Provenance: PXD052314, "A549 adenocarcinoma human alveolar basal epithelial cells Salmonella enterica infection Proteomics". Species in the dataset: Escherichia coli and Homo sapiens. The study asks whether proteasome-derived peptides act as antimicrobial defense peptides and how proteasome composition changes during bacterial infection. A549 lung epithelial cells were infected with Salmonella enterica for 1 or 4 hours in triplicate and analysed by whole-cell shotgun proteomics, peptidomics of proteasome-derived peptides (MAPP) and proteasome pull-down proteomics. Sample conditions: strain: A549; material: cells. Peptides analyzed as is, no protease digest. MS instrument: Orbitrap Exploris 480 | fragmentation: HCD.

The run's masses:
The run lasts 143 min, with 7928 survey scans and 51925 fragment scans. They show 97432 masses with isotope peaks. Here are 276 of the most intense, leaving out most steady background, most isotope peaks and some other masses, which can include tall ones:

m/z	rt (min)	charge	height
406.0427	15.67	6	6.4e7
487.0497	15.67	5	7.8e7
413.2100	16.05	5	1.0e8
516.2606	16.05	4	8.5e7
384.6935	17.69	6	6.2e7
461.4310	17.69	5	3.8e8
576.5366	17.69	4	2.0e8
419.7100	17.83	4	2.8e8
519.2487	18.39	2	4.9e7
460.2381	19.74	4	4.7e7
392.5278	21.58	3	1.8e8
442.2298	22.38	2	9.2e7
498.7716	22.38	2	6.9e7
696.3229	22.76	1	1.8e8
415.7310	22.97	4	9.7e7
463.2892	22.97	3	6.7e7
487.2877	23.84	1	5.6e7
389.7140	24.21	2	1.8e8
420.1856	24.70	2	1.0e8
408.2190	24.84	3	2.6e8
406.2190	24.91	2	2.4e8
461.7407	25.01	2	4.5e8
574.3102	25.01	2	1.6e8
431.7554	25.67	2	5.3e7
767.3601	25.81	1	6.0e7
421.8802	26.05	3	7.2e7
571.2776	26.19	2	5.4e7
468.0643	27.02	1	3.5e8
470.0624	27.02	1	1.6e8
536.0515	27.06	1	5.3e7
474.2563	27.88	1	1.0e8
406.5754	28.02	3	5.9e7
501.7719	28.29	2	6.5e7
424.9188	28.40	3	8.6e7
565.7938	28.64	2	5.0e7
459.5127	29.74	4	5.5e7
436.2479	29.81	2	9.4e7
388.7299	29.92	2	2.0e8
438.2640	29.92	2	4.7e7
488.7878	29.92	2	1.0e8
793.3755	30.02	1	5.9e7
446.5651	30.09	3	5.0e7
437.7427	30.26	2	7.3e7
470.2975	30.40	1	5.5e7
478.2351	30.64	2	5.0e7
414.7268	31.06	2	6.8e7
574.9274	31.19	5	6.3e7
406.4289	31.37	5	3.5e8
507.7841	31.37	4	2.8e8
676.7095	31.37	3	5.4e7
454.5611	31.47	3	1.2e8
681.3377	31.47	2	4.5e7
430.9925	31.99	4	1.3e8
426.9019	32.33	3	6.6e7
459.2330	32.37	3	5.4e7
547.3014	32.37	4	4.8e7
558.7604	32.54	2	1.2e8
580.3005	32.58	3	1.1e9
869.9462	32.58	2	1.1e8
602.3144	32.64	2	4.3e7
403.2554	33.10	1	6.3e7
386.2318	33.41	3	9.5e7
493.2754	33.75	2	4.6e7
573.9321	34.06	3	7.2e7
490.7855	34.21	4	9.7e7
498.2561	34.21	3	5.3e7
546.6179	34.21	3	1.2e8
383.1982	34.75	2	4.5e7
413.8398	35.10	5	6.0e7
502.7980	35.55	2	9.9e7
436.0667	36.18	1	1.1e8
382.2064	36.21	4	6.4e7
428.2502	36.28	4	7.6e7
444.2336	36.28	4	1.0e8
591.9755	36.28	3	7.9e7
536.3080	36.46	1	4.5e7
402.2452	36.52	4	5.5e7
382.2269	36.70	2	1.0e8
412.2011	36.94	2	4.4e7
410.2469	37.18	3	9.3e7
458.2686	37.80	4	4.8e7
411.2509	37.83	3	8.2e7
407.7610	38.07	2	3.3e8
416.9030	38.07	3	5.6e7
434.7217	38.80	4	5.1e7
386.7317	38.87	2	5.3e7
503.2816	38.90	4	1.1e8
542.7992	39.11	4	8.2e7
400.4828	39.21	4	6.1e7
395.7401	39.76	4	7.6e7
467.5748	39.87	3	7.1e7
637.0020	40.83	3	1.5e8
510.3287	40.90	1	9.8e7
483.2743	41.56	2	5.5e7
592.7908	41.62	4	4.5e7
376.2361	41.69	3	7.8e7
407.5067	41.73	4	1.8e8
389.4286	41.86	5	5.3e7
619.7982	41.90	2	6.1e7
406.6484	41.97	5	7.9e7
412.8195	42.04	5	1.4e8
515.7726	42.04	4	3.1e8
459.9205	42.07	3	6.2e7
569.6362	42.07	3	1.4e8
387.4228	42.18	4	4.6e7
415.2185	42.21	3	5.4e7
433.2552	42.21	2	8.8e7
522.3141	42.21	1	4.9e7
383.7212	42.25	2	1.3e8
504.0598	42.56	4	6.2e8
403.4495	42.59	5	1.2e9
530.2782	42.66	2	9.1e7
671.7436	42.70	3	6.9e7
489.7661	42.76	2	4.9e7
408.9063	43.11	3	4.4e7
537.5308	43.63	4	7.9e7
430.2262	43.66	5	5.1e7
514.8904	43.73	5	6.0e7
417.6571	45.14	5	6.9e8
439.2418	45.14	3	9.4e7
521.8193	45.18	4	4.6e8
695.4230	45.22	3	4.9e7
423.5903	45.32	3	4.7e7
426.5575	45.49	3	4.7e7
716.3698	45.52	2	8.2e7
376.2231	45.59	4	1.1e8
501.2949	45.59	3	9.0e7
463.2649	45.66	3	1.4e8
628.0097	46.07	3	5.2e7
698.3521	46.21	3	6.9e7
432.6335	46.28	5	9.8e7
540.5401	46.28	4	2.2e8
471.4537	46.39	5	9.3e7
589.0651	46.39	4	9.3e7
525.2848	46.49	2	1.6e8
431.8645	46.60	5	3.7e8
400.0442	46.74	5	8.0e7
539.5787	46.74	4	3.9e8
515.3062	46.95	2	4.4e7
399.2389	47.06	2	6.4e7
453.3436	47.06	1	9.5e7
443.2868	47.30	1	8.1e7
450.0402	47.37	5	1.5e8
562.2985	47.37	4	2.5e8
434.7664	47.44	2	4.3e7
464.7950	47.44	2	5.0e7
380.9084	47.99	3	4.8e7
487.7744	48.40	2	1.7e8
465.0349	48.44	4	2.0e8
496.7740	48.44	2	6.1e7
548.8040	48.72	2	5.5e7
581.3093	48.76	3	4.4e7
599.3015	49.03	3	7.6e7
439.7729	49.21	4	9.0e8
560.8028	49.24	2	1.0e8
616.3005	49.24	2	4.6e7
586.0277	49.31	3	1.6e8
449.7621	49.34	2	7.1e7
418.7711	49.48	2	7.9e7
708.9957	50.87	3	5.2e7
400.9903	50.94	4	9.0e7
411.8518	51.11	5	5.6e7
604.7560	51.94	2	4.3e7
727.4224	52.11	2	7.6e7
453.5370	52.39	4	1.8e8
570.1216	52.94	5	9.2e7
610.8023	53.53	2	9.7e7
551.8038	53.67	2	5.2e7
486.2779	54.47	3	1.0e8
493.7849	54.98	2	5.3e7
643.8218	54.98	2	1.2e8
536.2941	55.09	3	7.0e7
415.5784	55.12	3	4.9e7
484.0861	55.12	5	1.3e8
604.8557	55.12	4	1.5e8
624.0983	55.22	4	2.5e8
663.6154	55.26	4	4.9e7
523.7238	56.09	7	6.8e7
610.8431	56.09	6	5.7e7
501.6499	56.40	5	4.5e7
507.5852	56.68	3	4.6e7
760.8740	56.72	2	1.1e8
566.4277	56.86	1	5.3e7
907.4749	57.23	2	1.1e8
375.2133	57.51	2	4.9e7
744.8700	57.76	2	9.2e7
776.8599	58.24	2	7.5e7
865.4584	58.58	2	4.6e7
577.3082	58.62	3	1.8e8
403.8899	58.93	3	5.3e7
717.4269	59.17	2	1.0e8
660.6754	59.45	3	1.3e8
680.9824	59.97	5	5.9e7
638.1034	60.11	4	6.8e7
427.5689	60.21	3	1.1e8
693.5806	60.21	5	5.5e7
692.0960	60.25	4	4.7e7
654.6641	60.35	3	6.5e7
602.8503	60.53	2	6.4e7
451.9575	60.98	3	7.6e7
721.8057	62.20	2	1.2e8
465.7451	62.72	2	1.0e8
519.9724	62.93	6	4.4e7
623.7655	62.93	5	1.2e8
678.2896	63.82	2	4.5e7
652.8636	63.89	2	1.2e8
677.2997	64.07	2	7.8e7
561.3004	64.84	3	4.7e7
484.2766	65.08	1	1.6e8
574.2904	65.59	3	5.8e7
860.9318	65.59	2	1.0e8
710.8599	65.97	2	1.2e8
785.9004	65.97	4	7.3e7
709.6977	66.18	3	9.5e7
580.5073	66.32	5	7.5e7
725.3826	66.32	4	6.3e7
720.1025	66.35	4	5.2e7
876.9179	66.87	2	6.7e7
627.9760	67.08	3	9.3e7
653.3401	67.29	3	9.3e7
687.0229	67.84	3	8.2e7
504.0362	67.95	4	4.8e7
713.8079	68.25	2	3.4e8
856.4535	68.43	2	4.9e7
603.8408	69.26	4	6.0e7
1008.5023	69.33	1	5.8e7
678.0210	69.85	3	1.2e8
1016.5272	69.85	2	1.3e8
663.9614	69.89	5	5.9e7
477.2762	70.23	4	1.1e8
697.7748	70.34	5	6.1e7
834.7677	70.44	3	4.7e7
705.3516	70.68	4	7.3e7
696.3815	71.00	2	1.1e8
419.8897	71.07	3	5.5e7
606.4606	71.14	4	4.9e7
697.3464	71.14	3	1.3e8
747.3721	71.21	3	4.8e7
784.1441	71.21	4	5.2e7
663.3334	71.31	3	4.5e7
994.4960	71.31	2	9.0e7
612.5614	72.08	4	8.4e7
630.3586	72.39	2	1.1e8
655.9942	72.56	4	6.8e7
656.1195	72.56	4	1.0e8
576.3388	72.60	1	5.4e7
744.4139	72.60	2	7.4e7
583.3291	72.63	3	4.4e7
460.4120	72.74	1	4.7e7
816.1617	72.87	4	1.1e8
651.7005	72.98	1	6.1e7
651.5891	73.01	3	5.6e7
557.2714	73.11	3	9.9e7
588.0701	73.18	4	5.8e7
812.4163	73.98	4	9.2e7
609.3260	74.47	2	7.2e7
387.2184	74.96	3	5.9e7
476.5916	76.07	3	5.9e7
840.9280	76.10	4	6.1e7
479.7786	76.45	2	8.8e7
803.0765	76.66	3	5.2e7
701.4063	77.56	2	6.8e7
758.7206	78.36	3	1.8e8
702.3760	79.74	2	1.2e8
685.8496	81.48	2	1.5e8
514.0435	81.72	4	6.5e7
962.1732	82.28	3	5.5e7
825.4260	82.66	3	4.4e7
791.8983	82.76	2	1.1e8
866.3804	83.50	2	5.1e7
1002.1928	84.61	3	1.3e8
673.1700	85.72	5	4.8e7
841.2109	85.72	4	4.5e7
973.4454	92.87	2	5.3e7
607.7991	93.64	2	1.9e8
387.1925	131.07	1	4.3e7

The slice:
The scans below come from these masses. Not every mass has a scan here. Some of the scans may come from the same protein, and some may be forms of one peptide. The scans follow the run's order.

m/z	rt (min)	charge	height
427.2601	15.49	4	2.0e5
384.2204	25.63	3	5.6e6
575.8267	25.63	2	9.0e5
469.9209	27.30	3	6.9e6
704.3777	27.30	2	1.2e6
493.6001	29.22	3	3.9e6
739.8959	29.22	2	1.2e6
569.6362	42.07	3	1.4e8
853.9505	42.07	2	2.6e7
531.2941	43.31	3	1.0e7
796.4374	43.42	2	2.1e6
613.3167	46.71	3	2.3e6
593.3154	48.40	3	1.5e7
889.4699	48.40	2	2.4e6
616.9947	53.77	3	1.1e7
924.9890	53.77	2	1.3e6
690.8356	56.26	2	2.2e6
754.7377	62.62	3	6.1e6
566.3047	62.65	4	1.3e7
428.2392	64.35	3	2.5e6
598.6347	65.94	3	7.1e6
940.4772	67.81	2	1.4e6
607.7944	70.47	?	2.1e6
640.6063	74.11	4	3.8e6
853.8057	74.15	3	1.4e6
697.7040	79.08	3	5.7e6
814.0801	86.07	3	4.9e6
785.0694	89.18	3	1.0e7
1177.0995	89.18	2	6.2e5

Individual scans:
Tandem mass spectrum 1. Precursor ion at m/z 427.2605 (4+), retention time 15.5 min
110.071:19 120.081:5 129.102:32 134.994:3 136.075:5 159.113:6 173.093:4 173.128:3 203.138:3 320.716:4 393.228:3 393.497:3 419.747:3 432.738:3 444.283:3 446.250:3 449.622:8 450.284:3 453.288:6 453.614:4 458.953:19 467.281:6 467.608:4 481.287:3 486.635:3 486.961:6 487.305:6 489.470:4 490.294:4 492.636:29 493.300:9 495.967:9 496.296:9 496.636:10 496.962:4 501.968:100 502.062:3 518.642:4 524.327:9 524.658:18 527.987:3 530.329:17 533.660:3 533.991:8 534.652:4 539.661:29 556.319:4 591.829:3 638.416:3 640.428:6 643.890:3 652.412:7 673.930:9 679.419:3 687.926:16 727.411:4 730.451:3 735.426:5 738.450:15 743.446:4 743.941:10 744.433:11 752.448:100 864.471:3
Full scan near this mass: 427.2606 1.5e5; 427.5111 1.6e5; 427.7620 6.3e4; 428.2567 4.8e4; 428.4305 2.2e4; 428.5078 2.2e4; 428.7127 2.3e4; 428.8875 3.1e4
Interpretation: NLRKKHKRLEAELA
Estimated probability: 0.90
Close rivals: -
Protein: Spectrin alpha chain, non-erythrocytic 1 (SPTAN1, Q13813)
Fragment annotation: 752.448 = b12^2, 501.968 = b12^3, 539.661 = b13^3, 110.071 = immonium H, 458.953 = b11^3, 687.926 = b11^2, 743.941 = b12-NH3^2, 652.412 = b10^2, 453.288 = b7^2, 640.428 = b5, 743.446 = b12-H2O^2, 320.716 = b5^2, 679.419 = b11-NH3^2, 643.890 = b10-NH3^2, 444.283 = b7-H2O^2, 203.138 = y2

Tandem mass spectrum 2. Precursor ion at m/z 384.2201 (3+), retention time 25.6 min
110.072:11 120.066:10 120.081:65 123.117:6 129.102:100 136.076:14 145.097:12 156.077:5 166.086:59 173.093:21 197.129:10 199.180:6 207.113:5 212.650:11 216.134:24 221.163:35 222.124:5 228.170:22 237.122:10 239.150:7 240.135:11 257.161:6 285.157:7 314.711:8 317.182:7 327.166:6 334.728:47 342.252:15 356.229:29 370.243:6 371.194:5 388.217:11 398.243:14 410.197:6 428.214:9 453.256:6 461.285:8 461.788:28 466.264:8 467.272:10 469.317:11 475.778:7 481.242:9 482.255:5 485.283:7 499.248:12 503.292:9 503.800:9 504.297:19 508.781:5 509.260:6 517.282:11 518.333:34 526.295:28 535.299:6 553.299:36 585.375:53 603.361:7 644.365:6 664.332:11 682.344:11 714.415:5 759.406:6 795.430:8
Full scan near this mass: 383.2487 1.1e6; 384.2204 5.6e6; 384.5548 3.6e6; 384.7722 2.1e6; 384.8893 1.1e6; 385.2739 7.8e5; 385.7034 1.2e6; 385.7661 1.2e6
Interpretation: VKQIESKTAF
Estimated probability: 0.99
Close rivals: -
Protein: Thioredoxin (TXN, P10599)
Fragment annotation: 120.081 = immonium F, 166.086 = y1, 553.299 = y5, 356.229 = b3, 526.295 = y9^2, 228.170 = b2, 398.243 = b7-H2O^2, 682.344 = y6, 517.282 = y9-H2O^2, 469.317 = b4, 664.332 = y6-H2O, 388.217 = int. SKTA, 237.122 = y2, 795.430 = y7, 466.264 = y4, 317.182 = int. SKT, 370.243 = int. KQI, 371.194 = int. QIE

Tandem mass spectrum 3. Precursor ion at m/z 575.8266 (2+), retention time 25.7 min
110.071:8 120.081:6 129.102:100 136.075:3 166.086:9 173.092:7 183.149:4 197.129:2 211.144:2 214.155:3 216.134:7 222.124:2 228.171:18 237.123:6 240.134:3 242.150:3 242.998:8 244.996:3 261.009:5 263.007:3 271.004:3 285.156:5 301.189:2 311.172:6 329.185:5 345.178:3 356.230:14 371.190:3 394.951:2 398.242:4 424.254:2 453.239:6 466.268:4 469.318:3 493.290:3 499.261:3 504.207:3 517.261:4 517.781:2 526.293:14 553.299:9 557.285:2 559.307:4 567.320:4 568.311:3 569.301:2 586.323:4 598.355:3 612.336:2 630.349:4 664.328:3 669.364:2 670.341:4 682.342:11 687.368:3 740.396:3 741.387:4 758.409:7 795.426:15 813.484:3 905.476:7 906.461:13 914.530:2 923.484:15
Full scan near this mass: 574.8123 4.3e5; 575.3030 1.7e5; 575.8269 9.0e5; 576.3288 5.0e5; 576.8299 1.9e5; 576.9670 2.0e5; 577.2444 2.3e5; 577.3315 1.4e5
The same neutral mass as scan 2, in a different charge state and at about the same time. The peaks in common include that scan's b4, y1, y2, y4, y5, y6, y7 and y9^2.
Interpretation: VKQIESKTAF
Estimated probability: 0.99
Close rivals: -
Protein: Thioredoxin (TXN, P10599)
Fragment annotation: 228.171 = b2, 923.484 = y8, 795.426 = y7, 526.293 = y9^2, 356.230 = b3, 906.461 = y8-NH3, 682.342 = y6, 553.299 = y5, 166.086 = y1, 216.134 = int. SK, 905.476 = y8-H2O, 173.092 = int. TA, 453.239 = y8-H2O^2, 120.081 = immonium F, 237.123 = y2, 466.268 = y4, 398.242 = b7-H2O^2, 567.320 = prec-NH3^2, 813.484 = b7, 664.328 = y6-H2O, 371.190 = int. QIE, 214.155 = int. QI-CO, 345.178 = int. ESK, 598.355 = b5, 493.290 = b9^2, 469.318 = b4, 242.150 = int. QI, 211.144 = b2-NH3, 914.530 = b8, 517.781 = y9-NH3^2, 301.189 = int. KTA

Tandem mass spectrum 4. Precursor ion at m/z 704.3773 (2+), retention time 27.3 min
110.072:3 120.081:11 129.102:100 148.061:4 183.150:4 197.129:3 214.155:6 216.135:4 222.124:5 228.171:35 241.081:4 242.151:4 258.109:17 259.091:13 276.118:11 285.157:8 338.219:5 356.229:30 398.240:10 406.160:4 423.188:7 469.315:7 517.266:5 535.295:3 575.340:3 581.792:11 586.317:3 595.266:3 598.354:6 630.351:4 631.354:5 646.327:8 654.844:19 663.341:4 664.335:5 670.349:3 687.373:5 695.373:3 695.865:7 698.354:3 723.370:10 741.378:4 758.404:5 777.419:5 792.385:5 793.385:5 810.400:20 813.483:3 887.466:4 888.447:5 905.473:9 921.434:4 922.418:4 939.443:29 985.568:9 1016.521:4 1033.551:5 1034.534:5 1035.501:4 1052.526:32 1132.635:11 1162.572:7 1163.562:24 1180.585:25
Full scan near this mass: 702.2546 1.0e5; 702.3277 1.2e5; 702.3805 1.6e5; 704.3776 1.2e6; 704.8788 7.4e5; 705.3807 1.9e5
Compared with scan 3, this peptide measures about 257.10 Da heavier. Shared peaks include that scan's b2, b3, b4, b5 and b7. Shifted by that mass: scan 3's y1 to 423.188 (y3 here), y4 to 723.370 (y6 here), y5 to 810.400 (y7 here), y6 to 939.443 (y8 here), y7 to 1052.526 (y9 here).
Interpretation: VKQIESKTAFQE
Estimated probability: 0.99
Close rivals: -
Protein: Thioredoxin (TXN, P10599)
Fragment annotation: 228.171 = b2, 1052.526 = y9, 356.229 = b3, 939.443 = y8, 1180.585 = y10, 1163.562 = y10-NH3, 810.400 = y7, 654.844 = y11^2, 258.109 = y2-H2O, 259.091 = y2-NH3, 1132.635 = b10, 276.118 = y2, 120.081 = immonium F, 581.792 = y10-H2O^2, 398.240 = b7-H2O^2, 723.370 = y6, 985.568 = b9, 646.327 = y11-NH3^2, 695.865 = prec-NH3^2, 469.315 = b4, 1162.572 = y10-H2O, 423.188 = y3, 598.354 = b5, 214.155 = int. QI-CO, 338.219 = b3-H2O, 792.385 = y7-H2O, 921.434 = y8-H2O, 922.418 = y8-NH3, 1035.501 = y9-NH3, 148.061 = y1, 406.160 = y3-NH3, 216.135 = int. SK, 242.151 = int. QI, 813.483 = b7, 695.373 = prec-H2O^2

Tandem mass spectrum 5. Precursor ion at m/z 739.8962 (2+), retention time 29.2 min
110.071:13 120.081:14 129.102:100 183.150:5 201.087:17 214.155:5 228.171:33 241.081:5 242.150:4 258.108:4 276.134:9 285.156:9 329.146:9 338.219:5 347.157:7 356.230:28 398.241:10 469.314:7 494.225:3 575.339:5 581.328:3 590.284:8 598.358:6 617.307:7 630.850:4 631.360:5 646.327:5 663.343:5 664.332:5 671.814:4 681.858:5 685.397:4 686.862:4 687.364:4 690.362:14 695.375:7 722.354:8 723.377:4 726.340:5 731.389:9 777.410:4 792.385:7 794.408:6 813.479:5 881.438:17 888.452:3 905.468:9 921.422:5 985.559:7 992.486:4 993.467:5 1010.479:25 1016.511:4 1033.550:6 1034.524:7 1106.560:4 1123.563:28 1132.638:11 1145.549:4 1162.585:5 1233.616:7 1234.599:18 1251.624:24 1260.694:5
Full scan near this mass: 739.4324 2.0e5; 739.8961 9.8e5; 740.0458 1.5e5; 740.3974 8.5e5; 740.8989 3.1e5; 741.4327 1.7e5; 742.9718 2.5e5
Compared with scan 4, this peptide measures about 71.04 Da heavier. Shared peaks include scan 4's b2, b3, b4, b5, b7, b9 and b10. Moved by the same mass: scan 4's y2 to 347.157 (y3 here), y3 to 494.225 (y4 here), y6 to 794.408 (y7 here), y7 to 881.438 (y8 here), y8 to 1010.479 (y9 here).
Interpretation: VKQIESKTAFQEA
Estimated probability: 0.99
Close rivals: -
Protein: Thioredoxin (TXN, P10599)
Fragment annotation: 228.171 = b2, 356.230 = b3, 1123.563 = y10, 1010.479 = y9, 1251.624 = y11, 1234.599 = y11-NH3, 881.438 = y8, 201.087 = y2-H2O, 690.362 = y12^2, 120.081 = immonium F, 1132.638 = b10, 398.241 = b7-H2O^2, 731.389 = prec-NH3^2, 329.146 = y3-H2O, 276.134 = int. FQ, 985.559 = b9, 347.157 = y3, 617.307 = y11-H2O^2, 469.314 = b4, 695.375 = b12^2, 1233.616 = y11-H2O, 598.358 = b5, 794.408 = y7, 1260.694 = b11, 813.479 = b7, 338.219 = b3-H2O, 214.155 = int. QI-CO, 687.364 = b12-NH3^2 M+1, 630.850 = b11^2, 258.108 = int. QE, 242.150 = int. QI, 686.862 = b12-NH3^2, 494.225 = y4, 581.328 = b5-NH3

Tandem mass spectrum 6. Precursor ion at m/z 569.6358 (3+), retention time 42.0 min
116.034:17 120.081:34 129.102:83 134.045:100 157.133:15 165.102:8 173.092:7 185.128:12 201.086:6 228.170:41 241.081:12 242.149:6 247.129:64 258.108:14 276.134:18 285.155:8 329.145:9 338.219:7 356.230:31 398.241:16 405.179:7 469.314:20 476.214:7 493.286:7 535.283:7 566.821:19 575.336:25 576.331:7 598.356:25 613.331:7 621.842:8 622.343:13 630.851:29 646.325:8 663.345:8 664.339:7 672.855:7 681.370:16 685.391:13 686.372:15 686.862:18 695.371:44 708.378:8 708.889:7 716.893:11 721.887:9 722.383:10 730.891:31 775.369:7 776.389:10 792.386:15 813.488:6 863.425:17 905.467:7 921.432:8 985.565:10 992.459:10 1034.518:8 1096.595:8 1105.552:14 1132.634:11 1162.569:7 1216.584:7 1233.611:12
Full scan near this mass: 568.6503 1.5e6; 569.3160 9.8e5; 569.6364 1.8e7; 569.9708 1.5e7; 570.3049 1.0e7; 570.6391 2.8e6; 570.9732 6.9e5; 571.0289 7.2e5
Against scan 5, this peptide measures about 228.11 Da heavier. Shared peaks include scan 5's b3, b4, b5, b7, b9, b10, b11^2 and b12^2.
Interpretation: VKQIESKTAFQEALD
Estimated probability: 0.99
Close rivals: -
Protein: Thioredoxin (TXN, P10599)
Fragment annotation: 134.045 = y1, 247.129 = y2, 695.371 = b12^2, 228.170 = b2, 120.081 = immonium F, 356.230 = b3, 730.891 = b13^2, 630.851 = b11^2, 598.356 = b5, 469.314 = b4, 566.821 = b10^2, 686.862 = b12-NH3^2, 276.134 = int. FQ, 116.034 = y1-H2O, 398.241 = b7-H2O^2, 157.133 = int. AL-CO, 686.372 = b12-H2O^2, 258.108 = int. QE, 685.391 = b6, 622.343 = b11-NH3^2, 185.128 = int. AL, 1132.634 = b10, 985.565 = b9, 722.383 = b13-NH3^2, 329.145 = int. QEA, 721.887 = b13-H2O^2, 621.842 = b11-H2O^2, 338.219 = b3-H2O, 775.369 = y7-H2O, 173.092 = int. TA, 493.286 = b9^2, 476.214 = int. AFQE, 405.179 = int. FQE, 242.149 = int. QI, 813.488 = b7, 201.086 = int. EA

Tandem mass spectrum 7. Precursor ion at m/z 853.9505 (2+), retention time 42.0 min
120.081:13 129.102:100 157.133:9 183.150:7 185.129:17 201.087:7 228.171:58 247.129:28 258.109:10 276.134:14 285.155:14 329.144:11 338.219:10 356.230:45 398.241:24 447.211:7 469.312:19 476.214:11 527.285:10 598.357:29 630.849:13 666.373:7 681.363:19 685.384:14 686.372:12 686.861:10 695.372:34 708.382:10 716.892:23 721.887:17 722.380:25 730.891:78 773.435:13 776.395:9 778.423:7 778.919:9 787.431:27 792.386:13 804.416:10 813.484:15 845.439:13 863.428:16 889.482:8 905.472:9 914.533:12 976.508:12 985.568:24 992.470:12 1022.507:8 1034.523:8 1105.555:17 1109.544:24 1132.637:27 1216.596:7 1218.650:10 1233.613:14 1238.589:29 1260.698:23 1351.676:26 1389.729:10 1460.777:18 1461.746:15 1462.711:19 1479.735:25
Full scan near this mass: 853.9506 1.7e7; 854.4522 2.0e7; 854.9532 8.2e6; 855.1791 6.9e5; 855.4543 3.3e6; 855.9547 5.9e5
The same neutral mass as scan 6, at another charge and at about the same time. The peaks in common include scan 6's b6, b7, b9, b10, b11^2, b12^2, b13^2 and y2.
Interpretation: VKQIESKTAFQEALD
Estimated probability: 0.99
Close rivals: -
Protein: Thioredoxin (TXN, P10599)
Fragment annotation: 730.891 = b13^2, 228.171 = b2, 356.230 = b3, 695.372 = b12^2, 598.357 = b5, 1238.589 = y11, 247.129 = y2, 1132.637 = b10, 787.431 = b14^2, 1351.676 = y12, 722.380 = b13-NH3^2, 1479.735 = y13, 398.241 = b7-H2O^2, 1109.544 = y10, 985.568 = b9, 1260.698 = b11, 1462.711 = y13-NH3, 469.312 = b4, 1460.777 = b13, 185.129 = int. AL, 721.887 = b13-H2O^2, 813.484 = b7, 685.384 = b6, 276.134 = int. FQ, 845.439 = prec-NH3^2, 120.081 = immonium F, 630.849 = b11^2, 914.533 = b8, 686.372 = b12-H2O^2, 476.214 = int. AFQE, 329.144 = int. QEA, 1389.729 = b12, 258.109 = int. QE, 686.861 = b12-NH3^2, 338.219 = b3-H2O, 804.416 = y14^2, 157.133 = int. AL-CO, 778.919 = b14-NH3^2, 1022.507 = y9, 447.211 = y4, 778.423 = b14-H2O^2, 201.087 = int. EA

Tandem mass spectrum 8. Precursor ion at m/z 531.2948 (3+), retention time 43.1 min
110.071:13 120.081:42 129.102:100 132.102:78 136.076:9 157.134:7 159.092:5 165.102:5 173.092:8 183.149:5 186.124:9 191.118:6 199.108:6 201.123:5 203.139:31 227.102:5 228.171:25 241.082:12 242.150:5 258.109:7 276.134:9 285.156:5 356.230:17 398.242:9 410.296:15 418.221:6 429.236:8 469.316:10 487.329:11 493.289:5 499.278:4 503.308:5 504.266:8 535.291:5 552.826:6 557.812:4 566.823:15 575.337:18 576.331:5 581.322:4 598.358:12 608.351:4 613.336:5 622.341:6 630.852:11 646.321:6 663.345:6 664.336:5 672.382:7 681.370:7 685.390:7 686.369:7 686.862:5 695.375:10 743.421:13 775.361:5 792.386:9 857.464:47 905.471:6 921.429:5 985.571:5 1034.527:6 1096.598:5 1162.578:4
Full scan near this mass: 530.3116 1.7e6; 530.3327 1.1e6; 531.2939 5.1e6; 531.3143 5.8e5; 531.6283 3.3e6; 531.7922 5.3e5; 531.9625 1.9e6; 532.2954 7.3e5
Relative to scan 5, this peptide measures about 113.08 Da heavier. The peaks in common include that scan's b2, b3, b4, b5, b9, b11^2 and b12^2.
Interpretation: VKQIESKTAFQEAL
Estimated probability: 0.99
Close rivals: -
Protein: Thioredoxin (TXN, P10599)
Fragment annotation: 132.102 = y1, 120.081 = immonium F, 203.139 = y2, 228.171 = b2, 356.230 = b3, 566.823 = b10^2, 598.358 = b5, 630.852 = b11^2, 469.316 = b4, 695.375 = b12^2, 276.134 = int. FQ, 398.242 = b7-H2O^2, 173.092 = int. TA, 685.390 = b6, 258.109 = int. QE, 686.369 = b12-H2O^2, 622.341 = b11-NH3^2, 985.571 = b9, 686.862 = b12-NH3^2, 493.289 = b9^2, 242.150 = int. QI, 557.812 = b10-H2O^2

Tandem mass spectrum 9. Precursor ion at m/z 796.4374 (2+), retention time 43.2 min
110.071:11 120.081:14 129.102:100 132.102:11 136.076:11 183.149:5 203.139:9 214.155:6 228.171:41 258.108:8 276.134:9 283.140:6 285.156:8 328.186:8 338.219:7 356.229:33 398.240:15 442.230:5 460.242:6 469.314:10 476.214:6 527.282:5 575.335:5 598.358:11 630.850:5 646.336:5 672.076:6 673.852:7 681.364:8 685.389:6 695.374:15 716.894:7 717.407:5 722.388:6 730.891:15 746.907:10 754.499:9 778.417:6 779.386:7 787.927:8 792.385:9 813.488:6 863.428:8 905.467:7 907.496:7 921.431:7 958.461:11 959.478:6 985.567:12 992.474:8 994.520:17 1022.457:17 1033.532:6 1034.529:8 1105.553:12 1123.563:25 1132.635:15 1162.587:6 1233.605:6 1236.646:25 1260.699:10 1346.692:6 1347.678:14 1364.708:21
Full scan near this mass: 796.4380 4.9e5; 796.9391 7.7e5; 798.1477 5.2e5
The same neutral mass as scan 8, at another charge and at about the same time. Recurring here: that scan's b4, b5, b6, b9, b11^2, b12^2, y1 and y2.
Interpretation: VKQIESKTAFQEAL
Estimated probability: 0.99
Close rivals: -
Protein: Thioredoxin (TXN, P10599)
Fragment annotation: 228.171 = b2, 356.229 = b3, 1123.563 = y10, 1236.646 = y11, 1364.708 = y12, 994.520 = y9, 1132.635 = b10, 730.891 = b13^2, 695.374 = b12^2, 398.240 = b7-H2O^2, 1347.678 = y12-NH3, 120.081 = immonium F, 1105.553 = y10-H2O, 985.567 = b9, 598.358 = b5, 132.102 = y1, 1260.699 = b11, 469.314 = b4, 746.907 = y13^2, 276.134 = int. FQ, 203.139 = y2, 258.108 = int. QE, 787.927 = prec-NH3^2, 907.496 = y8, 673.852 = y12-H2O^2, 338.219 = b3-H2O, 460.242 = y4, 813.488 = b7, 685.389 = b6, 476.214 = int. AFQE, 1346.692 = y12-H2O, 442.230 = y4-H2O, 630.850 = b11^2

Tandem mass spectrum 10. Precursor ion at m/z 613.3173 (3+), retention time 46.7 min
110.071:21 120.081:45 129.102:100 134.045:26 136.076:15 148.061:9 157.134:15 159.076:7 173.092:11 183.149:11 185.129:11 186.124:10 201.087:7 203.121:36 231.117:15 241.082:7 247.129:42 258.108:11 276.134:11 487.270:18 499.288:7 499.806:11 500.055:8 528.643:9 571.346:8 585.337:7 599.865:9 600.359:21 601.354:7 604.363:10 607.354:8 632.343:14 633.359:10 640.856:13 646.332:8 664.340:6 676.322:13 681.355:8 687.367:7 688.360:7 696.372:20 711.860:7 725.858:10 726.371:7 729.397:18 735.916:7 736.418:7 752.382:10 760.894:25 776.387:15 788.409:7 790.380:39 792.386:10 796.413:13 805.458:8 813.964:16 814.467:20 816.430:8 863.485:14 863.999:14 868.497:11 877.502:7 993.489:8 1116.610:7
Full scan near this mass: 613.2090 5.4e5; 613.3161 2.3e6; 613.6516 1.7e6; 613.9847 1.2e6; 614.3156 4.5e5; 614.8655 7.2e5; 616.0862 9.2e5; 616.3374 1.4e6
Compared with scan 7, this peptide measures about 131.04 Da heavier. Recurring here: that scan's y2. Shifted by that mass: that scan's b3 to 487.270 (b4 here), b4 to 600.359 (b5 here), b5 to 729.397 (b6 here), b6 to 816.430 (b7 here), b9 to 1116.610 (b10 here).
Interpretation: MVKQIESKTAFQEALD
Estimated probability: 0.99
Close rivals: -
Protein: Thioredoxin (TXN, P10599)
Fragment annotation: 120.081 = immonium F, 247.129 = y2, 203.121 = a2, 134.045 = y1, 760.894 = b13^2, 600.359 = b5, 696.372 = b12^2, 729.397 = b6, 487.270 = b4, 231.117 = b2, 632.343 = b11^2, 796.413 = b14^2, 752.382 = b13-NH3^2, 816.430 = b7, 687.367 = b12-H2O^2, 1116.610 = b10, 499.288 = int. KQIE

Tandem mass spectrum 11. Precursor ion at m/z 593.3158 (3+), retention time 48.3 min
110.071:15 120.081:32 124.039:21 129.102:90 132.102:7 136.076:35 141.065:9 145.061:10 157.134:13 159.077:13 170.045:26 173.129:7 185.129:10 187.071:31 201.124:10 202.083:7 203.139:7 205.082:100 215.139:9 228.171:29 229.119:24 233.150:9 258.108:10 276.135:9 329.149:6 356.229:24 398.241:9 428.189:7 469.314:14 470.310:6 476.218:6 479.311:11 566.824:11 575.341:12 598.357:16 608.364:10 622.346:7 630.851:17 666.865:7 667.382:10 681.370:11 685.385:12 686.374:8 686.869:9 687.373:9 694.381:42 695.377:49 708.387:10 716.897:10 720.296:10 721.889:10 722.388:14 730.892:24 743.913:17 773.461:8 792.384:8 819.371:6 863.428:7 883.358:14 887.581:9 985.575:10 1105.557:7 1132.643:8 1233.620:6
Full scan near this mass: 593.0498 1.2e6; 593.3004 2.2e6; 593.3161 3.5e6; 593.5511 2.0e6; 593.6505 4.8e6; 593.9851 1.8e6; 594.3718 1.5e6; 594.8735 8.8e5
Relative to scan 7, this peptide measures about 71.04 Da heavier. Recurring here: that scan's b4, b5, b6, b9, b10, b11^2, b12^2 and b13^2.
Interpretation: VKQIESKTAFQEALDA
Estimated probability: 0.99
Close rivals: -
Protein: Thioredoxin (TXN, P10599)
Fragment annotation: 205.082 = y2, 695.377 = b12^2, 120.081 = immonium F, 187.071 = y2-H2O, 228.171 = b2, 229.119 = int. LD, 356.229 = b3, 730.892 = b13^2, 630.851 = b11^2, 598.357 = b5, 722.388 = b13-H2O^2 M+1, 469.314 = b4, 157.134 = int. AL-CO, 685.385 = b6, 566.824 = b10^2, 985.575 = b9, 721.889 = b13-H2O^2, 185.129 = int. AL, 667.382 = b6-H2O, 258.108 = int. QE, 201.124 = int. LD-CO, 276.135 = int. FQ, 398.241 = b7-H2O^2, 1132.643 = b10, 686.374 = b12-H2O^2, 476.218 = int. AFQE

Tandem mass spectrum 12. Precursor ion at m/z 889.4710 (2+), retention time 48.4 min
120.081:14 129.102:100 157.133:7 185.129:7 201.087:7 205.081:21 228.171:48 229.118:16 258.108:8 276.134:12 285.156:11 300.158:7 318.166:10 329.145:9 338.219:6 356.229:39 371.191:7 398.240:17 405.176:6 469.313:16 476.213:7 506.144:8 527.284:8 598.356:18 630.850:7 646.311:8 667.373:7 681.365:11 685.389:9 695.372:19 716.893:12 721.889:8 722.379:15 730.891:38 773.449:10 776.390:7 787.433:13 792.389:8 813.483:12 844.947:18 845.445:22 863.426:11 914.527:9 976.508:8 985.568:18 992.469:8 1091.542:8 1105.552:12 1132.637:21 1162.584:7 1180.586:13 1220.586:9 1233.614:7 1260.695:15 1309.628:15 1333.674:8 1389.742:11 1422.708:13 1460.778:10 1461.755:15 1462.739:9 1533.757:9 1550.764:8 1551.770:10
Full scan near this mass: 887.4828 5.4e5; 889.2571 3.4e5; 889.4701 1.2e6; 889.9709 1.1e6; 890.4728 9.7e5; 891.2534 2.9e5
Same neutral mass as scan 11, at another charge and at about the same time. Recurring here: that scan's b5, b6, b9, b10, b11^2, b12^2, b13^2 and y2.
Interpretation: VKQIESKTAFQEALDA
Estimated probability: 0.99
Close rivals: -
Protein: Thioredoxin (TXN, P10599)
Fragment annotation: 228.171 = b2, 356.229 = b3, 730.891 = b13^2, 845.445 = b15^2 M+1, 1132.637 = b10, 205.081 = y2, 695.372 = b12^2, 844.947 = b15^2, 598.356 = b5, 985.568 = b9, 229.118 = int. LD, 469.313 = b4, 1260.695 = b11, 1309.628 = y12, 722.379 = b13-NH3^2, 120.081 = immonium F, 787.433 = b14^2, 1180.586 = y11, 1422.708 = y13, 276.134 = int. FQ, 813.483 = b7, 1389.742 = b12, 1460.778 = b13, 318.166 = y3, 1551.770 = y14 M+1, 329.145 = int. QEA, 685.389 = b6, 914.527 = b8, 1550.764 = y14, 721.889 = b13-H2O^2, 258.108 = int. QE, 646.311 = y6, 157.133 = int. AL-CO, 185.129 = int. AL, 201.087 = int. EA, 300.158 = y3-H2O, 667.373 = b6-H2O, 1162.584 = y11-H2O, 630.850 = b11^2, 476.213 = int. AFQE, 371.191 = y4-H2O, 405.176 = int. FQE, 338.219 = b3-H2O

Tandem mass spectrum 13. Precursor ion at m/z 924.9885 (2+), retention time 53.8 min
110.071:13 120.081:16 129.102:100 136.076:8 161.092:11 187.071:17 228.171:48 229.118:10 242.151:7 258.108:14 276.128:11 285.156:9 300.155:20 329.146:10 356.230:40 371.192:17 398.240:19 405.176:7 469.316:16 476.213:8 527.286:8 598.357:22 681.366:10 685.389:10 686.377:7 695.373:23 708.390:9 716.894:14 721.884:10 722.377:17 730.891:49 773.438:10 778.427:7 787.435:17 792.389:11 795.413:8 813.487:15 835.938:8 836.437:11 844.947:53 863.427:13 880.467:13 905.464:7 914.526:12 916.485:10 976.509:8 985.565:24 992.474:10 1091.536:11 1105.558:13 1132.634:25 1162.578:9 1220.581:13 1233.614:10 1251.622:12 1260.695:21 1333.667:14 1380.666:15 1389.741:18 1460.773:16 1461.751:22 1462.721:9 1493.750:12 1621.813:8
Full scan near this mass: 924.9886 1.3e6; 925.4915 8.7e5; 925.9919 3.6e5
Relative to scan 12, this peptide measures about 71.04 Da heavier. Shared peaks include scan 12's b10, b11, b12, b12^2, b13, b13^2, b14^2 and b15^2. Moved by the same mass: that scan's y11 to 1251.622 (y12 here), y12 to 1380.666 (y13 here), y13 to 1493.750 (y14 here), y14 to 1621.813 (y15 here).
Interpretation: VKQIESKTAFQEALDAA
Estimated probability: 0.99
Close rivals: -
Protein: Thioredoxin (TXN, P10599)
Fragment annotation: 844.947 = b15^2, 730.891 = b13^2, 228.171 = b2, 356.230 = b3, 1132.634 = b10, 985.565 = b9, 695.373 = b12^2, 598.357 = b5, 1260.695 = b11, 300.155 = int. ALD, 1389.741 = b12, 371.192 = y4-H2O, 187.071 = int. DA, 722.377 = b13-NH3^2, 787.435 = b14^2, 120.081 = immonium F, 469.316 = b4, 1460.773 = b13, 1380.666 = y13, 813.487 = b7, 258.108 = y3-H2O, 880.467 = b16^2, 1251.622 = y12, 914.526 = b8, 1493.750 = y14, 161.092 = y2, 836.437 = b15-NH3^2, 1233.614 = y12-H2O, 685.389 = b6, 916.485 = prec-NH3^2, 721.884 = b13-H2O^2, 229.118 = int. LD, 329.146 = int. QEA, 1621.813 = y15, 476.213 = int. AFQE, 835.938 = b15-H2O^2, 242.151 = int. QI, 778.427 = b14-H2O^2, 405.176 = int. FQE

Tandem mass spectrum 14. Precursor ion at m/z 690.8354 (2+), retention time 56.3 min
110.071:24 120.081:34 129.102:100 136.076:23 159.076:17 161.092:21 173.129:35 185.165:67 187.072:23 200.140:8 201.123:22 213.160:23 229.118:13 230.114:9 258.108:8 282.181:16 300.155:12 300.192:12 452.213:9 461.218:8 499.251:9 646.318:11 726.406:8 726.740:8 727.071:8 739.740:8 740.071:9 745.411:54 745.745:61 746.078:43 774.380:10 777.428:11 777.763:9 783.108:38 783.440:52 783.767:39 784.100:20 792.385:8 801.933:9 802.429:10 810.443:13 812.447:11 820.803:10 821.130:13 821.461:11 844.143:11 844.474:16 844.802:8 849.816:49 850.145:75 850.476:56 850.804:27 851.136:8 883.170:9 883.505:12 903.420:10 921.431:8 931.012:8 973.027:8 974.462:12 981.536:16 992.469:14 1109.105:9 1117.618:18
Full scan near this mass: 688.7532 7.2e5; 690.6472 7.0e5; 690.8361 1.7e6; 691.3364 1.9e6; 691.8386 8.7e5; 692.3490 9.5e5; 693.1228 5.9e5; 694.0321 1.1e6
Relative to scan 13, this peptide measures about 468.31 Da lighter. Shared peaks include scan 13's y2. Shifted by that mass, divided by the ion's charge: scan 13's b11 to 792.385 (b7 here), b12 to 921.431 (b8 here), b12^2 to 461.218 (b8^2 here), b13 to 992.469 (b9 here), b16^2 to 646.318 (b12^2 here).
Interpretation: ESKTAFQEALDAA
Estimated probability: 0.90
Close rivals: -
Protein: Thioredoxin (TXN, P10599)
Fragment annotation: 120.081 = immonium F, 161.092 = y2, 992.469 = b9, 974.462 = b9-H2O, 646.318 = b12^2, 903.420 = b8-H2O, 774.380 = b7-H2O, 452.213 = b8-H2O^2, 499.251 = b5-H2O, 921.431 = b8, 792.385 = b7, 461.218 = b8^2, 258.108 = y3-H2O

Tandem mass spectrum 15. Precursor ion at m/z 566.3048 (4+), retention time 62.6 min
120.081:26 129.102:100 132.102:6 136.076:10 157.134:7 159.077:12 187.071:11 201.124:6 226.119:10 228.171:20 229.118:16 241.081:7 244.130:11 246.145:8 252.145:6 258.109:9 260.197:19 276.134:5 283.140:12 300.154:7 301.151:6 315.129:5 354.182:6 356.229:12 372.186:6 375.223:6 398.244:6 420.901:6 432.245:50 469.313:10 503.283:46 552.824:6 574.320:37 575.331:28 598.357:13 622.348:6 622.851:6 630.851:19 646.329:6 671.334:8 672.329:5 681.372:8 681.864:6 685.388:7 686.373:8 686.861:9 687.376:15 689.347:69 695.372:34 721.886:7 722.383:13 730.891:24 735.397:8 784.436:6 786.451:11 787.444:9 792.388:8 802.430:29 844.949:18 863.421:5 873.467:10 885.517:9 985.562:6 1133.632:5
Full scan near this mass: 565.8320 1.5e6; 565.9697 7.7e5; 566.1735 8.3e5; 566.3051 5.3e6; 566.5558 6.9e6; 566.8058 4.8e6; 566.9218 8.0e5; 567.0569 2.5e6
Against scan 13, the neutral mass is about 413.23 Da heavier. Shared peaks include scan 13's b3, b4, b5, b6, b9, b12^2, b13^2 and b15^2. Shifted by that mass: scan 13's y2 to 574.320 (y6 here).
Interpretation: VKQIESKTAFQEALDAAGDKL
Estimated probability: 0.98
Close rivals: -
Protein: Thioredoxin (TXN, P10599)
Fragment annotation: 689.347 = y7, 432.245 = y4, 503.283 = y5, 574.320 = y6, 695.372 = b12^2, 802.430 = y8, 120.081 = immonium F, 730.891 = b13^2, 228.171 = b2, 630.851 = b11^2, 260.197 = y2, 844.949 = b15^2, 229.118 = int. LD, 598.357 = b5, 722.383 = b13-NH3^2, 356.229 = b3, 159.077 = int. DA-CO, 244.130 = int. DK, 187.071 = int. DA, 469.313 = b4, 873.467 = y9, 686.861 = b12-NH3^2, 258.109 = int. QE, 671.334 = y7-H2O, 686.373 = b12-H2O^2, 685.388 = b6, 300.154 = int. ALD, 721.886 = b13-H2O^2, 398.244 = b7-H2O^2, 201.124 = int. LD-CO, 301.151 = int. GDK, 375.223 = y3, 132.102 = y1, 252.145 = y5^2, 372.186 = int. AGDK, 420.901 = b11^3, 985.562 = b9, 276.134 = int. FQ, 315.129 = int. DAAG

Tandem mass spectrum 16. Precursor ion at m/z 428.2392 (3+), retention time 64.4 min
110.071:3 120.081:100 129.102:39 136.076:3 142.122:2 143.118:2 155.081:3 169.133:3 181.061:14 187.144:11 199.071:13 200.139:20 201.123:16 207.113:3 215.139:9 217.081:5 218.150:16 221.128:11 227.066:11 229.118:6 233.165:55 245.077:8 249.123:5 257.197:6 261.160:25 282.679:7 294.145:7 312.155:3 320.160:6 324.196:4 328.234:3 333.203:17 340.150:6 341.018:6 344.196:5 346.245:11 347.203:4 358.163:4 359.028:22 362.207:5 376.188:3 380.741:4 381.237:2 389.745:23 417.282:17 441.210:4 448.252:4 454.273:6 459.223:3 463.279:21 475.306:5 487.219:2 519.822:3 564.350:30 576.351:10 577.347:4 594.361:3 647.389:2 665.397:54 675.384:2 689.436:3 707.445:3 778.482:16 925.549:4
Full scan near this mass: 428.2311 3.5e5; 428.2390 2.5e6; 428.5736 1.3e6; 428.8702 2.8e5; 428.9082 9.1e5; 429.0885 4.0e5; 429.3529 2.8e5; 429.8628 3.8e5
Interpretation: EDLFLTFAKKA
Estimated probability: 0.99
Close rivals: -
Protein: Spectrin alpha chain, non-erythrocytic 1 (SPTAN1, Q13813)
Fragment annotation: 120.081 = immonium F, 233.165 = int. LF-CO, 665.397 = y6, 564.350 = y5, 261.160 = int. LF, 389.745 = y7^2, 463.279 = y8^2, 200.139 = y2-H2O, 417.282 = y4, 333.203 = y6^2, 201.123 = y2-NH3, 778.482 = y7, 218.150 = y2, 227.066 = b2-H2O, 187.144 = int. LT-CO, 221.128 = int. TF-CO, 346.245 = y3, 215.139 = int. LT, 245.077 = b2, 282.679 = y5^2, 257.197 = int. KK, 454.273 = y8-H2O^2, 229.118 = int. DL, 340.150 = b3-H2O, 320.160 = int. TFA, 344.196 = int. FLT-H2O, 475.306 = int. FAKK, 217.081 = a2, 249.123 = int. TF, 362.207 = int. FLT, 925.549 = y8, 324.196 = y6-H2O^2, 358.163 = b3, 380.741 = y7-H2O^2, 328.234 = y3-H2O, 376.188 = int. DLF, 519.822 = y9^2, 647.389 = y6-H2O, 487.219 = b4-H2O

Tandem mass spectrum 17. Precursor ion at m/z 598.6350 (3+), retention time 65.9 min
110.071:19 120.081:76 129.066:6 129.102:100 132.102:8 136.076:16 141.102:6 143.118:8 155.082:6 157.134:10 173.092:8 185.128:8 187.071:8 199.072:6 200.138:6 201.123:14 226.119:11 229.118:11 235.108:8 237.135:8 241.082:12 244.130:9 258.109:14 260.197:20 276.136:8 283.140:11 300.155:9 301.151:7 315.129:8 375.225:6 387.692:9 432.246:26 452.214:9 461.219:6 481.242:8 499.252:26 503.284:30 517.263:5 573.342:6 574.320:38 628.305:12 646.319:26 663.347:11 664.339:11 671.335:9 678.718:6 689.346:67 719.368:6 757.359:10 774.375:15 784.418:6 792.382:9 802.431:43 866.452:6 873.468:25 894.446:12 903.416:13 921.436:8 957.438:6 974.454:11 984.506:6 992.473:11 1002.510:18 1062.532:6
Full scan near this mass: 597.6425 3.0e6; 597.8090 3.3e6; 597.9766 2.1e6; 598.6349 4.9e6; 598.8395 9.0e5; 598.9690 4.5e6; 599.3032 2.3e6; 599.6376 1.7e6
Compared with scan 14, this peptide measures about 413.23 Da heavier. Shared peaks include scan 14's b7, b8, b8^2 and b9. Moved by the same mass: that scan's y2 to 574.320 (y6 here).
Interpretation: ESKTAFQEALDAAGDKL
Estimated probability: 0.99
Close rivals: -
Protein: Thioredoxin (TXN, P10599)
Fragment annotation: 120.081 = immonium F, 689.346 = y7, 802.431 = y8, 574.320 = y6, 503.284 = y5, 432.246 = y4, 499.252 = b5-H2O, 873.468 = y9, 260.197 = y2, 1002.510 = y10, 774.375 = b7-H2O, 201.123 = int. LD-CO, 258.109 = int. QE, 903.416 = b8-H2O, 992.473 = b9, 974.454 = b9-H2O, 229.118 = int. LD, 157.134 = int. AL-CO, 387.692 = b7-H2O^2, 244.130 = int. DK, 792.382 = b7, 671.335 = y7-H2O, 300.155 = int. ALD, 452.214 = b8-H2O^2, 132.102 = y1, 921.436 = b8, 315.129 = int. DAAG, 185.128 = int. AL, 187.071 = int. DA, 276.136 = int. FQ, 173.092 = b3^2, 301.151 = int. GDK, 199.072 = b2-H2O, 461.219 = b8^2, 784.418 = y8-H2O, 375.225 = y3, 984.506 = y10-H2O, 129.066 = int. AG, 517.263 = b5

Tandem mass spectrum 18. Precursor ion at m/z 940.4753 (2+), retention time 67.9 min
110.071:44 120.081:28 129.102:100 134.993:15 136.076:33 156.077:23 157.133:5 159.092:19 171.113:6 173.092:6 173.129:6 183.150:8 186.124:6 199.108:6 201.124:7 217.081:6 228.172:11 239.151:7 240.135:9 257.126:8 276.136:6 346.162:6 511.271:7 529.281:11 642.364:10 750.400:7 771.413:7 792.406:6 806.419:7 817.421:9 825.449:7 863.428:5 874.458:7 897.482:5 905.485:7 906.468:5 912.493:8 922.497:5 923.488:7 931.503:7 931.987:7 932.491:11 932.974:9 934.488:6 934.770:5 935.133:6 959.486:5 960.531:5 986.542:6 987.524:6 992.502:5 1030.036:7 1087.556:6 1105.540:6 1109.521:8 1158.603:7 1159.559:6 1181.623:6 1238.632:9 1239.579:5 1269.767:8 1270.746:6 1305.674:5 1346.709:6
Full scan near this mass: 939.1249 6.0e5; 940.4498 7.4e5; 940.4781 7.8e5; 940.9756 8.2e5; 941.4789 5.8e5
Relative to scan 10, the neutral mass is about 42.01 Da heavier. Moved by the same mass, divided by the ion's charge: scan 10's b4 to 529.281, b5 to 642.364, b6 to 771.413, b10 to 1158.603, b14^2 to 817.421.
Interpretation: [Acetyl]-MVKQIESKTAFQEALD
Estimated probability: 0.90
Close rivals: -
Protein: Thioredoxin (TXN, P10599)
Fragment annotation: 120.081 = immonium F, 529.281 = b4, 642.364 = b5, 817.421 = b14^2, 771.413 = b6, 511.271 = b4-H2O, 1158.603 = b10, 986.542 = b8, 1305.674 = b11

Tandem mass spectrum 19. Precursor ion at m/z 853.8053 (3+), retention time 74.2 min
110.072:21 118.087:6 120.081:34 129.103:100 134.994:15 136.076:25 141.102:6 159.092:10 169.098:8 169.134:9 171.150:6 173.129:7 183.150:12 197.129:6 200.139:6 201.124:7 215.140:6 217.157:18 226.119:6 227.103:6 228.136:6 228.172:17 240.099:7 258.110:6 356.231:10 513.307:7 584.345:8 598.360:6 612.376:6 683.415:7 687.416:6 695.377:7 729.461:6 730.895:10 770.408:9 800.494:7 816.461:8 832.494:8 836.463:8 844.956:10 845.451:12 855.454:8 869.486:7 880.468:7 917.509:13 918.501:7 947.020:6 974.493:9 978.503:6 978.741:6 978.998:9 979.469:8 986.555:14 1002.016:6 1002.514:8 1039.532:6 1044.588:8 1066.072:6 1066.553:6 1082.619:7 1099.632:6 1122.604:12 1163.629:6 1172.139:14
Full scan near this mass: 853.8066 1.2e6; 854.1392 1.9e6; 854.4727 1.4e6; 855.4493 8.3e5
Relative to scan 15, the neutral mass is about 297.20 Da heavier. Shared peaks include that scan's b2, b3, b5, b12^2, b13^2 and b15^2. Moved by the same mass: scan 15's y4 to 729.461 (y7 here), y5 to 800.494 (y8 here), y7 to 986.555 (y10 here), y8 to 1099.632 (y11 here).
Interpretation: VKQIESKTAFQEALDAAGDKLVVV
Estimated probability: 0.99
Close rivals: -
Protein: Thioredoxin (TXN, P10599)
Fragment annotation: 120.081 = immonium F, 217.157 = y2, 228.172 = b2, 1172.139 = b22^2, 986.555 = y10, 845.451 = b15^2 M+1, 1122.604 = b21^2, 356.231 = b3, 844.956 = b15^2, 730.895 = b13^2, 1002.514 = b19^2 M+1, 695.377 = b12^2, 880.468 = b16^2, 1082.619 = y11-NH3, 800.494 = y8, 1066.072 = b20^2, 258.110 = int. DAA, 1099.632 = y11, 598.360 = b5, 1002.016 = b19^2, 1163.629 = b22-NH3^2, 118.087 = y1, 729.461 = y7

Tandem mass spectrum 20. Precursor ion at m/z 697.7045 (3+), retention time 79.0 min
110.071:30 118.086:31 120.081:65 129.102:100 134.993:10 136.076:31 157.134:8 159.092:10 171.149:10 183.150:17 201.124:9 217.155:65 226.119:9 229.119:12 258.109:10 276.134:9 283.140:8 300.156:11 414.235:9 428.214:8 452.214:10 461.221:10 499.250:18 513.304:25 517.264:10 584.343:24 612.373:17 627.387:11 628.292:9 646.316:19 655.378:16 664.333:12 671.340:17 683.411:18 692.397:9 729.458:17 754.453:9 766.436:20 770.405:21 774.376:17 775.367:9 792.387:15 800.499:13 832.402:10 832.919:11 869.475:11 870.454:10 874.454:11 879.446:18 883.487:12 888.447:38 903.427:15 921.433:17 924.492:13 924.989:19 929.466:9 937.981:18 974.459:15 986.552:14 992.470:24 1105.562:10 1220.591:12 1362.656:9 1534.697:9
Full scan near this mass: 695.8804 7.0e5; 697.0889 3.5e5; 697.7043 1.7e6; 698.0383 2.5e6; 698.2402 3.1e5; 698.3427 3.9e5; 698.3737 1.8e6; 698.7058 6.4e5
Relative to scan 17, the neutral mass is about 297.21 Da heavier. Shared peaks include scan 17's b5, b7, b8, b8^2 and b9. Moved by the same mass: scan 17's y4 to 729.458 (y7 here), y5 to 800.499 (y8 here), y7 to 986.552 (y10 here).
Interpretation: ESKTAFQEALDAAGDKLVVV
Estimated probability: 0.99
Close rivals: -
Protein: Thioredoxin (TXN, P10599)
Fragment annotation: 217.155 = y2, 120.081 = immonium F, 888.447 = b17^2, 118.086 = y1, 992.470 = b9, 646.316 = b12^2, 499.250 = b5-H2O, 879.446 = b17-H2O^2, 937.981 = b18^2, 921.433 = b8, 774.376 = b7-H2O, 729.458 = y7, 792.387 = b7, 974.459 = b9-H2O, 903.427 = b8-H2O, 986.552 = y10, 800.499 = y8, 229.119 = int. LD, 1220.591 = b11, 664.333 = b6, 300.156 = int. ALD, 461.221 = b8^2, 452.214 = b8-H2O^2, 1105.562 = b10, 517.264 = b5, 258.109 = int. QE, 929.466 = b18-NH3^2, 775.367 = b7-NH3, 414.235 = int. GDKL, 1362.656 = b13, 1534.697 = b15, 201.124 = int. LD-CO, 276.134 = int. FQ, 428.214 = b4-H2O

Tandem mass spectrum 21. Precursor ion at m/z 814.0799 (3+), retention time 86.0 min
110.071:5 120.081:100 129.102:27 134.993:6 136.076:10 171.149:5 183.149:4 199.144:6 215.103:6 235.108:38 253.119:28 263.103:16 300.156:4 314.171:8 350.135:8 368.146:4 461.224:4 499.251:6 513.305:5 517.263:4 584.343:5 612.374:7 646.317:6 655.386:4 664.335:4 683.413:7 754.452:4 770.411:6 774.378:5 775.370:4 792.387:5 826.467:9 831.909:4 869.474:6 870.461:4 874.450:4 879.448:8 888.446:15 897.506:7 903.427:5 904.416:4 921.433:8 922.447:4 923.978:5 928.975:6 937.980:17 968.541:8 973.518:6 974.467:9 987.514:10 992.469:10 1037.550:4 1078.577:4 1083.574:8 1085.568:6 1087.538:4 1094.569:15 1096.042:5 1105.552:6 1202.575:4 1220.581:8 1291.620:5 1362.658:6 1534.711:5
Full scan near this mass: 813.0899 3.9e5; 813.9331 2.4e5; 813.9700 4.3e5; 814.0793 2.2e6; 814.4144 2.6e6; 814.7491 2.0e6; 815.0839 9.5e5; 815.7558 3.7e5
Compared with scan 20, the neutral mass is about 349.13 Da heavier. Recurring here: that scan's b9, b10, b11, b12^2, b13, b15, b17^2 and b18^2. Shifted by that mass: that scan's y7 to 1078.577 (y10 here).
Interpretation: ESKTAFQEALDAAGDKLVVVDFS
Estimated probability: 0.99
Close rivals: -
Protein: Thioredoxin (TXN, P10599)
Fragment annotation: 120.081 = immonium F, 235.108 = y2-H2O, 253.119 = y2, 937.980 = b18^2, 263.103 = int. DF, 1094.569 = b21^2, 888.446 = b17^2, 987.514 = b19^2, 992.469 = b9, 974.467 = b9-H2O, 879.448 = b17-H2O^2, 314.171 = int. EAL, 350.135 = y3-H2O, 921.433 = b8, 1220.581 = b11, 646.317 = b12^2, 215.103 = b4-NH3^2, 1105.552 = b10, 499.251 = b5-H2O, 199.144 = int. VV, 1362.658 = b13, 1085.568 = b21-H2O^2, 928.975 = b18-H2O^2, 903.427 = b8-H2O, 171.149 = int. VV-CO, 1534.711 = b15, 774.378 = b7-H2O, 792.387 = b7, 1291.620 = b12, 664.335 = b6, 1087.538 = b10-H2O, 517.263 = b5, 831.909 = b16^2, 461.224 = b8^2, 904.416 = b8-NH3, 368.146 = y3, 775.370 = b7-NH3, 1078.577 = y10, 1202.575 = b11-H2O, 300.156 = int. ALD

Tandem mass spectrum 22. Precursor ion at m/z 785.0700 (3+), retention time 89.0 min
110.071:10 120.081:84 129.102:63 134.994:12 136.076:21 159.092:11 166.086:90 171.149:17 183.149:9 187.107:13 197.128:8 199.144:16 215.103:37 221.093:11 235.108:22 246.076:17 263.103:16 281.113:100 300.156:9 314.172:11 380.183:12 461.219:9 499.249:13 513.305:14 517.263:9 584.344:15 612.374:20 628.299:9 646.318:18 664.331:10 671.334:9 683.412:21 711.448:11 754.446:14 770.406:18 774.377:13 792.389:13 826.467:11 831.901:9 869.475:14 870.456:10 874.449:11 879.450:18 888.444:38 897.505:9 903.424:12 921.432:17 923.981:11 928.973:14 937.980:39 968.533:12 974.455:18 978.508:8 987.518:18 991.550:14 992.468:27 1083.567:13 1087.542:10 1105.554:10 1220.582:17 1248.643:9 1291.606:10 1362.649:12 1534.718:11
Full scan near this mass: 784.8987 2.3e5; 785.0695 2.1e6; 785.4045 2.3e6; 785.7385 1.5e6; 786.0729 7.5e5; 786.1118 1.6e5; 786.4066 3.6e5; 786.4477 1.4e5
Relative to scan 21, this peptide measures about 87.03 Da lighter. The peaks in common include that scan's b12, b12^2, b13, b15, b16^2, b17^2, b18^2 and b19^2. Moved by the same mass: scan 21's y2 to 166.086 (y1 here), y3 to 281.113 (y2 here), y10 to 991.550 (y9 here).
Interpretation: ESKTAFQEALDAAGDKLVVVDF
Estimated probability: 0.99
Close rivals: -
Protein: Thioredoxin (TXN, P10599)
Fragment annotation: 281.113 = y2, 166.086 = y1, 120.081 = immonium F, 937.980 = b18^2, 888.444 = b17^2, 215.103 = b4-NH3^2, 992.468 = b9, 987.518 = b19^2, 974.455 = b9-H2O, 646.318 = b12^2, 171.149 = int. VV-CO, 921.432 = b8, 1220.582 = b11, 263.103 = y2-H2O, 199.144 = int. VV, 991.550 = y9, 928.973 = b18-H2O^2, 774.377 = b7-H2O, 499.249 = b5-H2O, 792.389 = b7, 903.424 = b8-H2O, 1362.649 = b13, 380.183 = y3, 314.172 = int. EAL, 1534.718 = b15, 664.331 = b6, 1105.554 = b10, 1291.606 = b12, 1087.542 = b10-H2O, 300.156 = int. ALD, 831.901 = b16^2, 461.219 = b8^2, 517.263 = b5, 1248.643 = y12, 978.508 = b19-H2O^2

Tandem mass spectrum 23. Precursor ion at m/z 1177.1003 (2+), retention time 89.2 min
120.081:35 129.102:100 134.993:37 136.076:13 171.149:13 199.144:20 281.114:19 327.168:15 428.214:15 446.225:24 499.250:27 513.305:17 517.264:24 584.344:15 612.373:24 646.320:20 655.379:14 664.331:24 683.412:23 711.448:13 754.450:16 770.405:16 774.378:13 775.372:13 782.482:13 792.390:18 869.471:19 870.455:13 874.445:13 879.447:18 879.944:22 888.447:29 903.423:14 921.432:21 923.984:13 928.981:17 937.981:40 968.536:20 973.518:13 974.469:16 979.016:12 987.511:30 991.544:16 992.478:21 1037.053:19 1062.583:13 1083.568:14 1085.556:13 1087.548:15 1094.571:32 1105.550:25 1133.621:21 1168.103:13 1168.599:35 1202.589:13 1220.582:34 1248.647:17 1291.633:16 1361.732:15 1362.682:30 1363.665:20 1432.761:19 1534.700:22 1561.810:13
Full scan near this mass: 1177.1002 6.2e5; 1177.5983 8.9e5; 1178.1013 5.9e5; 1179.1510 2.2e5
The same neutral mass as scan 22, in a different charge state and at about the same time. Shared peaks include that scan's b12^2, b15, b17^2, b18^2, b19^2, y2, y9 and y12.
Interpretation: ESKTAFQEALDAAGDKLVVVDF
Estimated probability: 0.99
Close rivals: -
Protein: Thioredoxin (TXN, P10599)
Fragment annotation: 937.981 = b18^2, 120.081 = immonium F, 1168.599 = prec-NH3^2, 1220.582 = b11, 1094.571 = b21^2, 987.511 = b19^2, 888.447 = b17^2, 499.250 = b5-H2O, 1105.550 = b10, 446.225 = b4, 517.264 = b5, 664.331 = b6, 879.944 = b17-NH3^2, 1534.700 = b15, 992.478 = b9, 921.432 = b8, 1133.621 = y11, 199.144 = int. VV, 646.320 = b12^2, 281.114 = y2, 1432.761 = y14, 1037.053 = b20^2, 879.447 = b17-H2O^2, 792.390 = b7, 1248.647 = y12, 928.981 = b18-H2O^2, 991.544 = y9, 1291.633 = b12, 974.469 = b9-H2O, 1361.732 = y13, 428.214 = b4-H2O, 327.168 = b3-H2O, 1087.548 = b10-H2O, 903.423 = b8-H2O, 1085.556 = b21-H2O^2, 171.149 = int. VV-CO, 1062.583 = y10, 1561.810 = y15, 775.372 = b7-NH3, 1168.103 = prec-H2O^2, 774.378 = b7-H2O

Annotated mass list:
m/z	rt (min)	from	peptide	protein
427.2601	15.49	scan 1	NLRKKHKRLEAELA	SPTAN1
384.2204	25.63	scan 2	VKQIESKTAF	TXN
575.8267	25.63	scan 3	VKQIESKTAF	TXN
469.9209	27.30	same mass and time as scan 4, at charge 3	VKQIESKTAFQE	TXN
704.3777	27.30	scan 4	VKQIESKTAFQE	TXN
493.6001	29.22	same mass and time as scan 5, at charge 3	VKQIESKTAFQEA	TXN
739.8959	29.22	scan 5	VKQIESKTAFQEA	TXN
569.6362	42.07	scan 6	VKQIESKTAFQEALD	TXN
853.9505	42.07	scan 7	VKQIESKTAFQEALD	TXN
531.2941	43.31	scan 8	VKQIESKTAFQEAL	TXN
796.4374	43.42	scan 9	VKQIESKTAFQEAL	TXN
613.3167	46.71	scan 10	MVKQIESKTAFQEALD	TXN
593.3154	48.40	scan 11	VKQIESKTAFQEALDA	TXN
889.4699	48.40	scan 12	VKQIESKTAFQEALDA	TXN
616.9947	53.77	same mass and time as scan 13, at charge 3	VKQIESKTAFQEALDAA	TXN
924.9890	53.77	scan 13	VKQIESKTAFQEALDAA	TXN
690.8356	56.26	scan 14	ESKTAFQEALDAA	TXN
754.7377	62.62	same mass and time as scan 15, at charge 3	VKQIESKTAFQEALDAAGDKL	TXN
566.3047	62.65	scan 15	VKQIESKTAFQEALDAAGDKL	TXN
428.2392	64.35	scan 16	EDLFLTFAKKA	SPTAN1
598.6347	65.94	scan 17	ESKTAFQEALDAAGDKL	TXN
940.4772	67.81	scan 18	[Acetyl]-MVKQIESKTAFQEALD	TXN
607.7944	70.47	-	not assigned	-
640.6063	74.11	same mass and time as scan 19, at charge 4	VKQIESKTAFQEALDAAGDKLVVV	TXN
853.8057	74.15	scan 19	VKQIESKTAFQEALDAAGDKLVVV	TXN
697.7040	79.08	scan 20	ESKTAFQEALDAAGDKLVVV	TXN
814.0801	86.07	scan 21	ESKTAFQEALDAAGDKLVVVDFS	TXN
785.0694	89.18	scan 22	ESKTAFQEALDAAGDKLVVVDF	TXN
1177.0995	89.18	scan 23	ESKTAFQEALDAAGDKLVVVDF	TXN

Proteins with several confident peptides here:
- Scans 1 and 16: 2 peptides of Spectrin alpha chain, non-erythrocytic 1 (SPTAN1, Q13813). These scans cover residues 1801-1814 and 2090-2100 of its 2472 residues.
- Scans 2, 3, 4, 5, 6, 7, 8, 9, 10, 11, 12, 13, 14, 15, 17, 18, 19, 20, 21, 22 and 23: 15 peptides of Thioredoxin (TXN, P10599). These scans cover residues 1-28 of its 105 residues.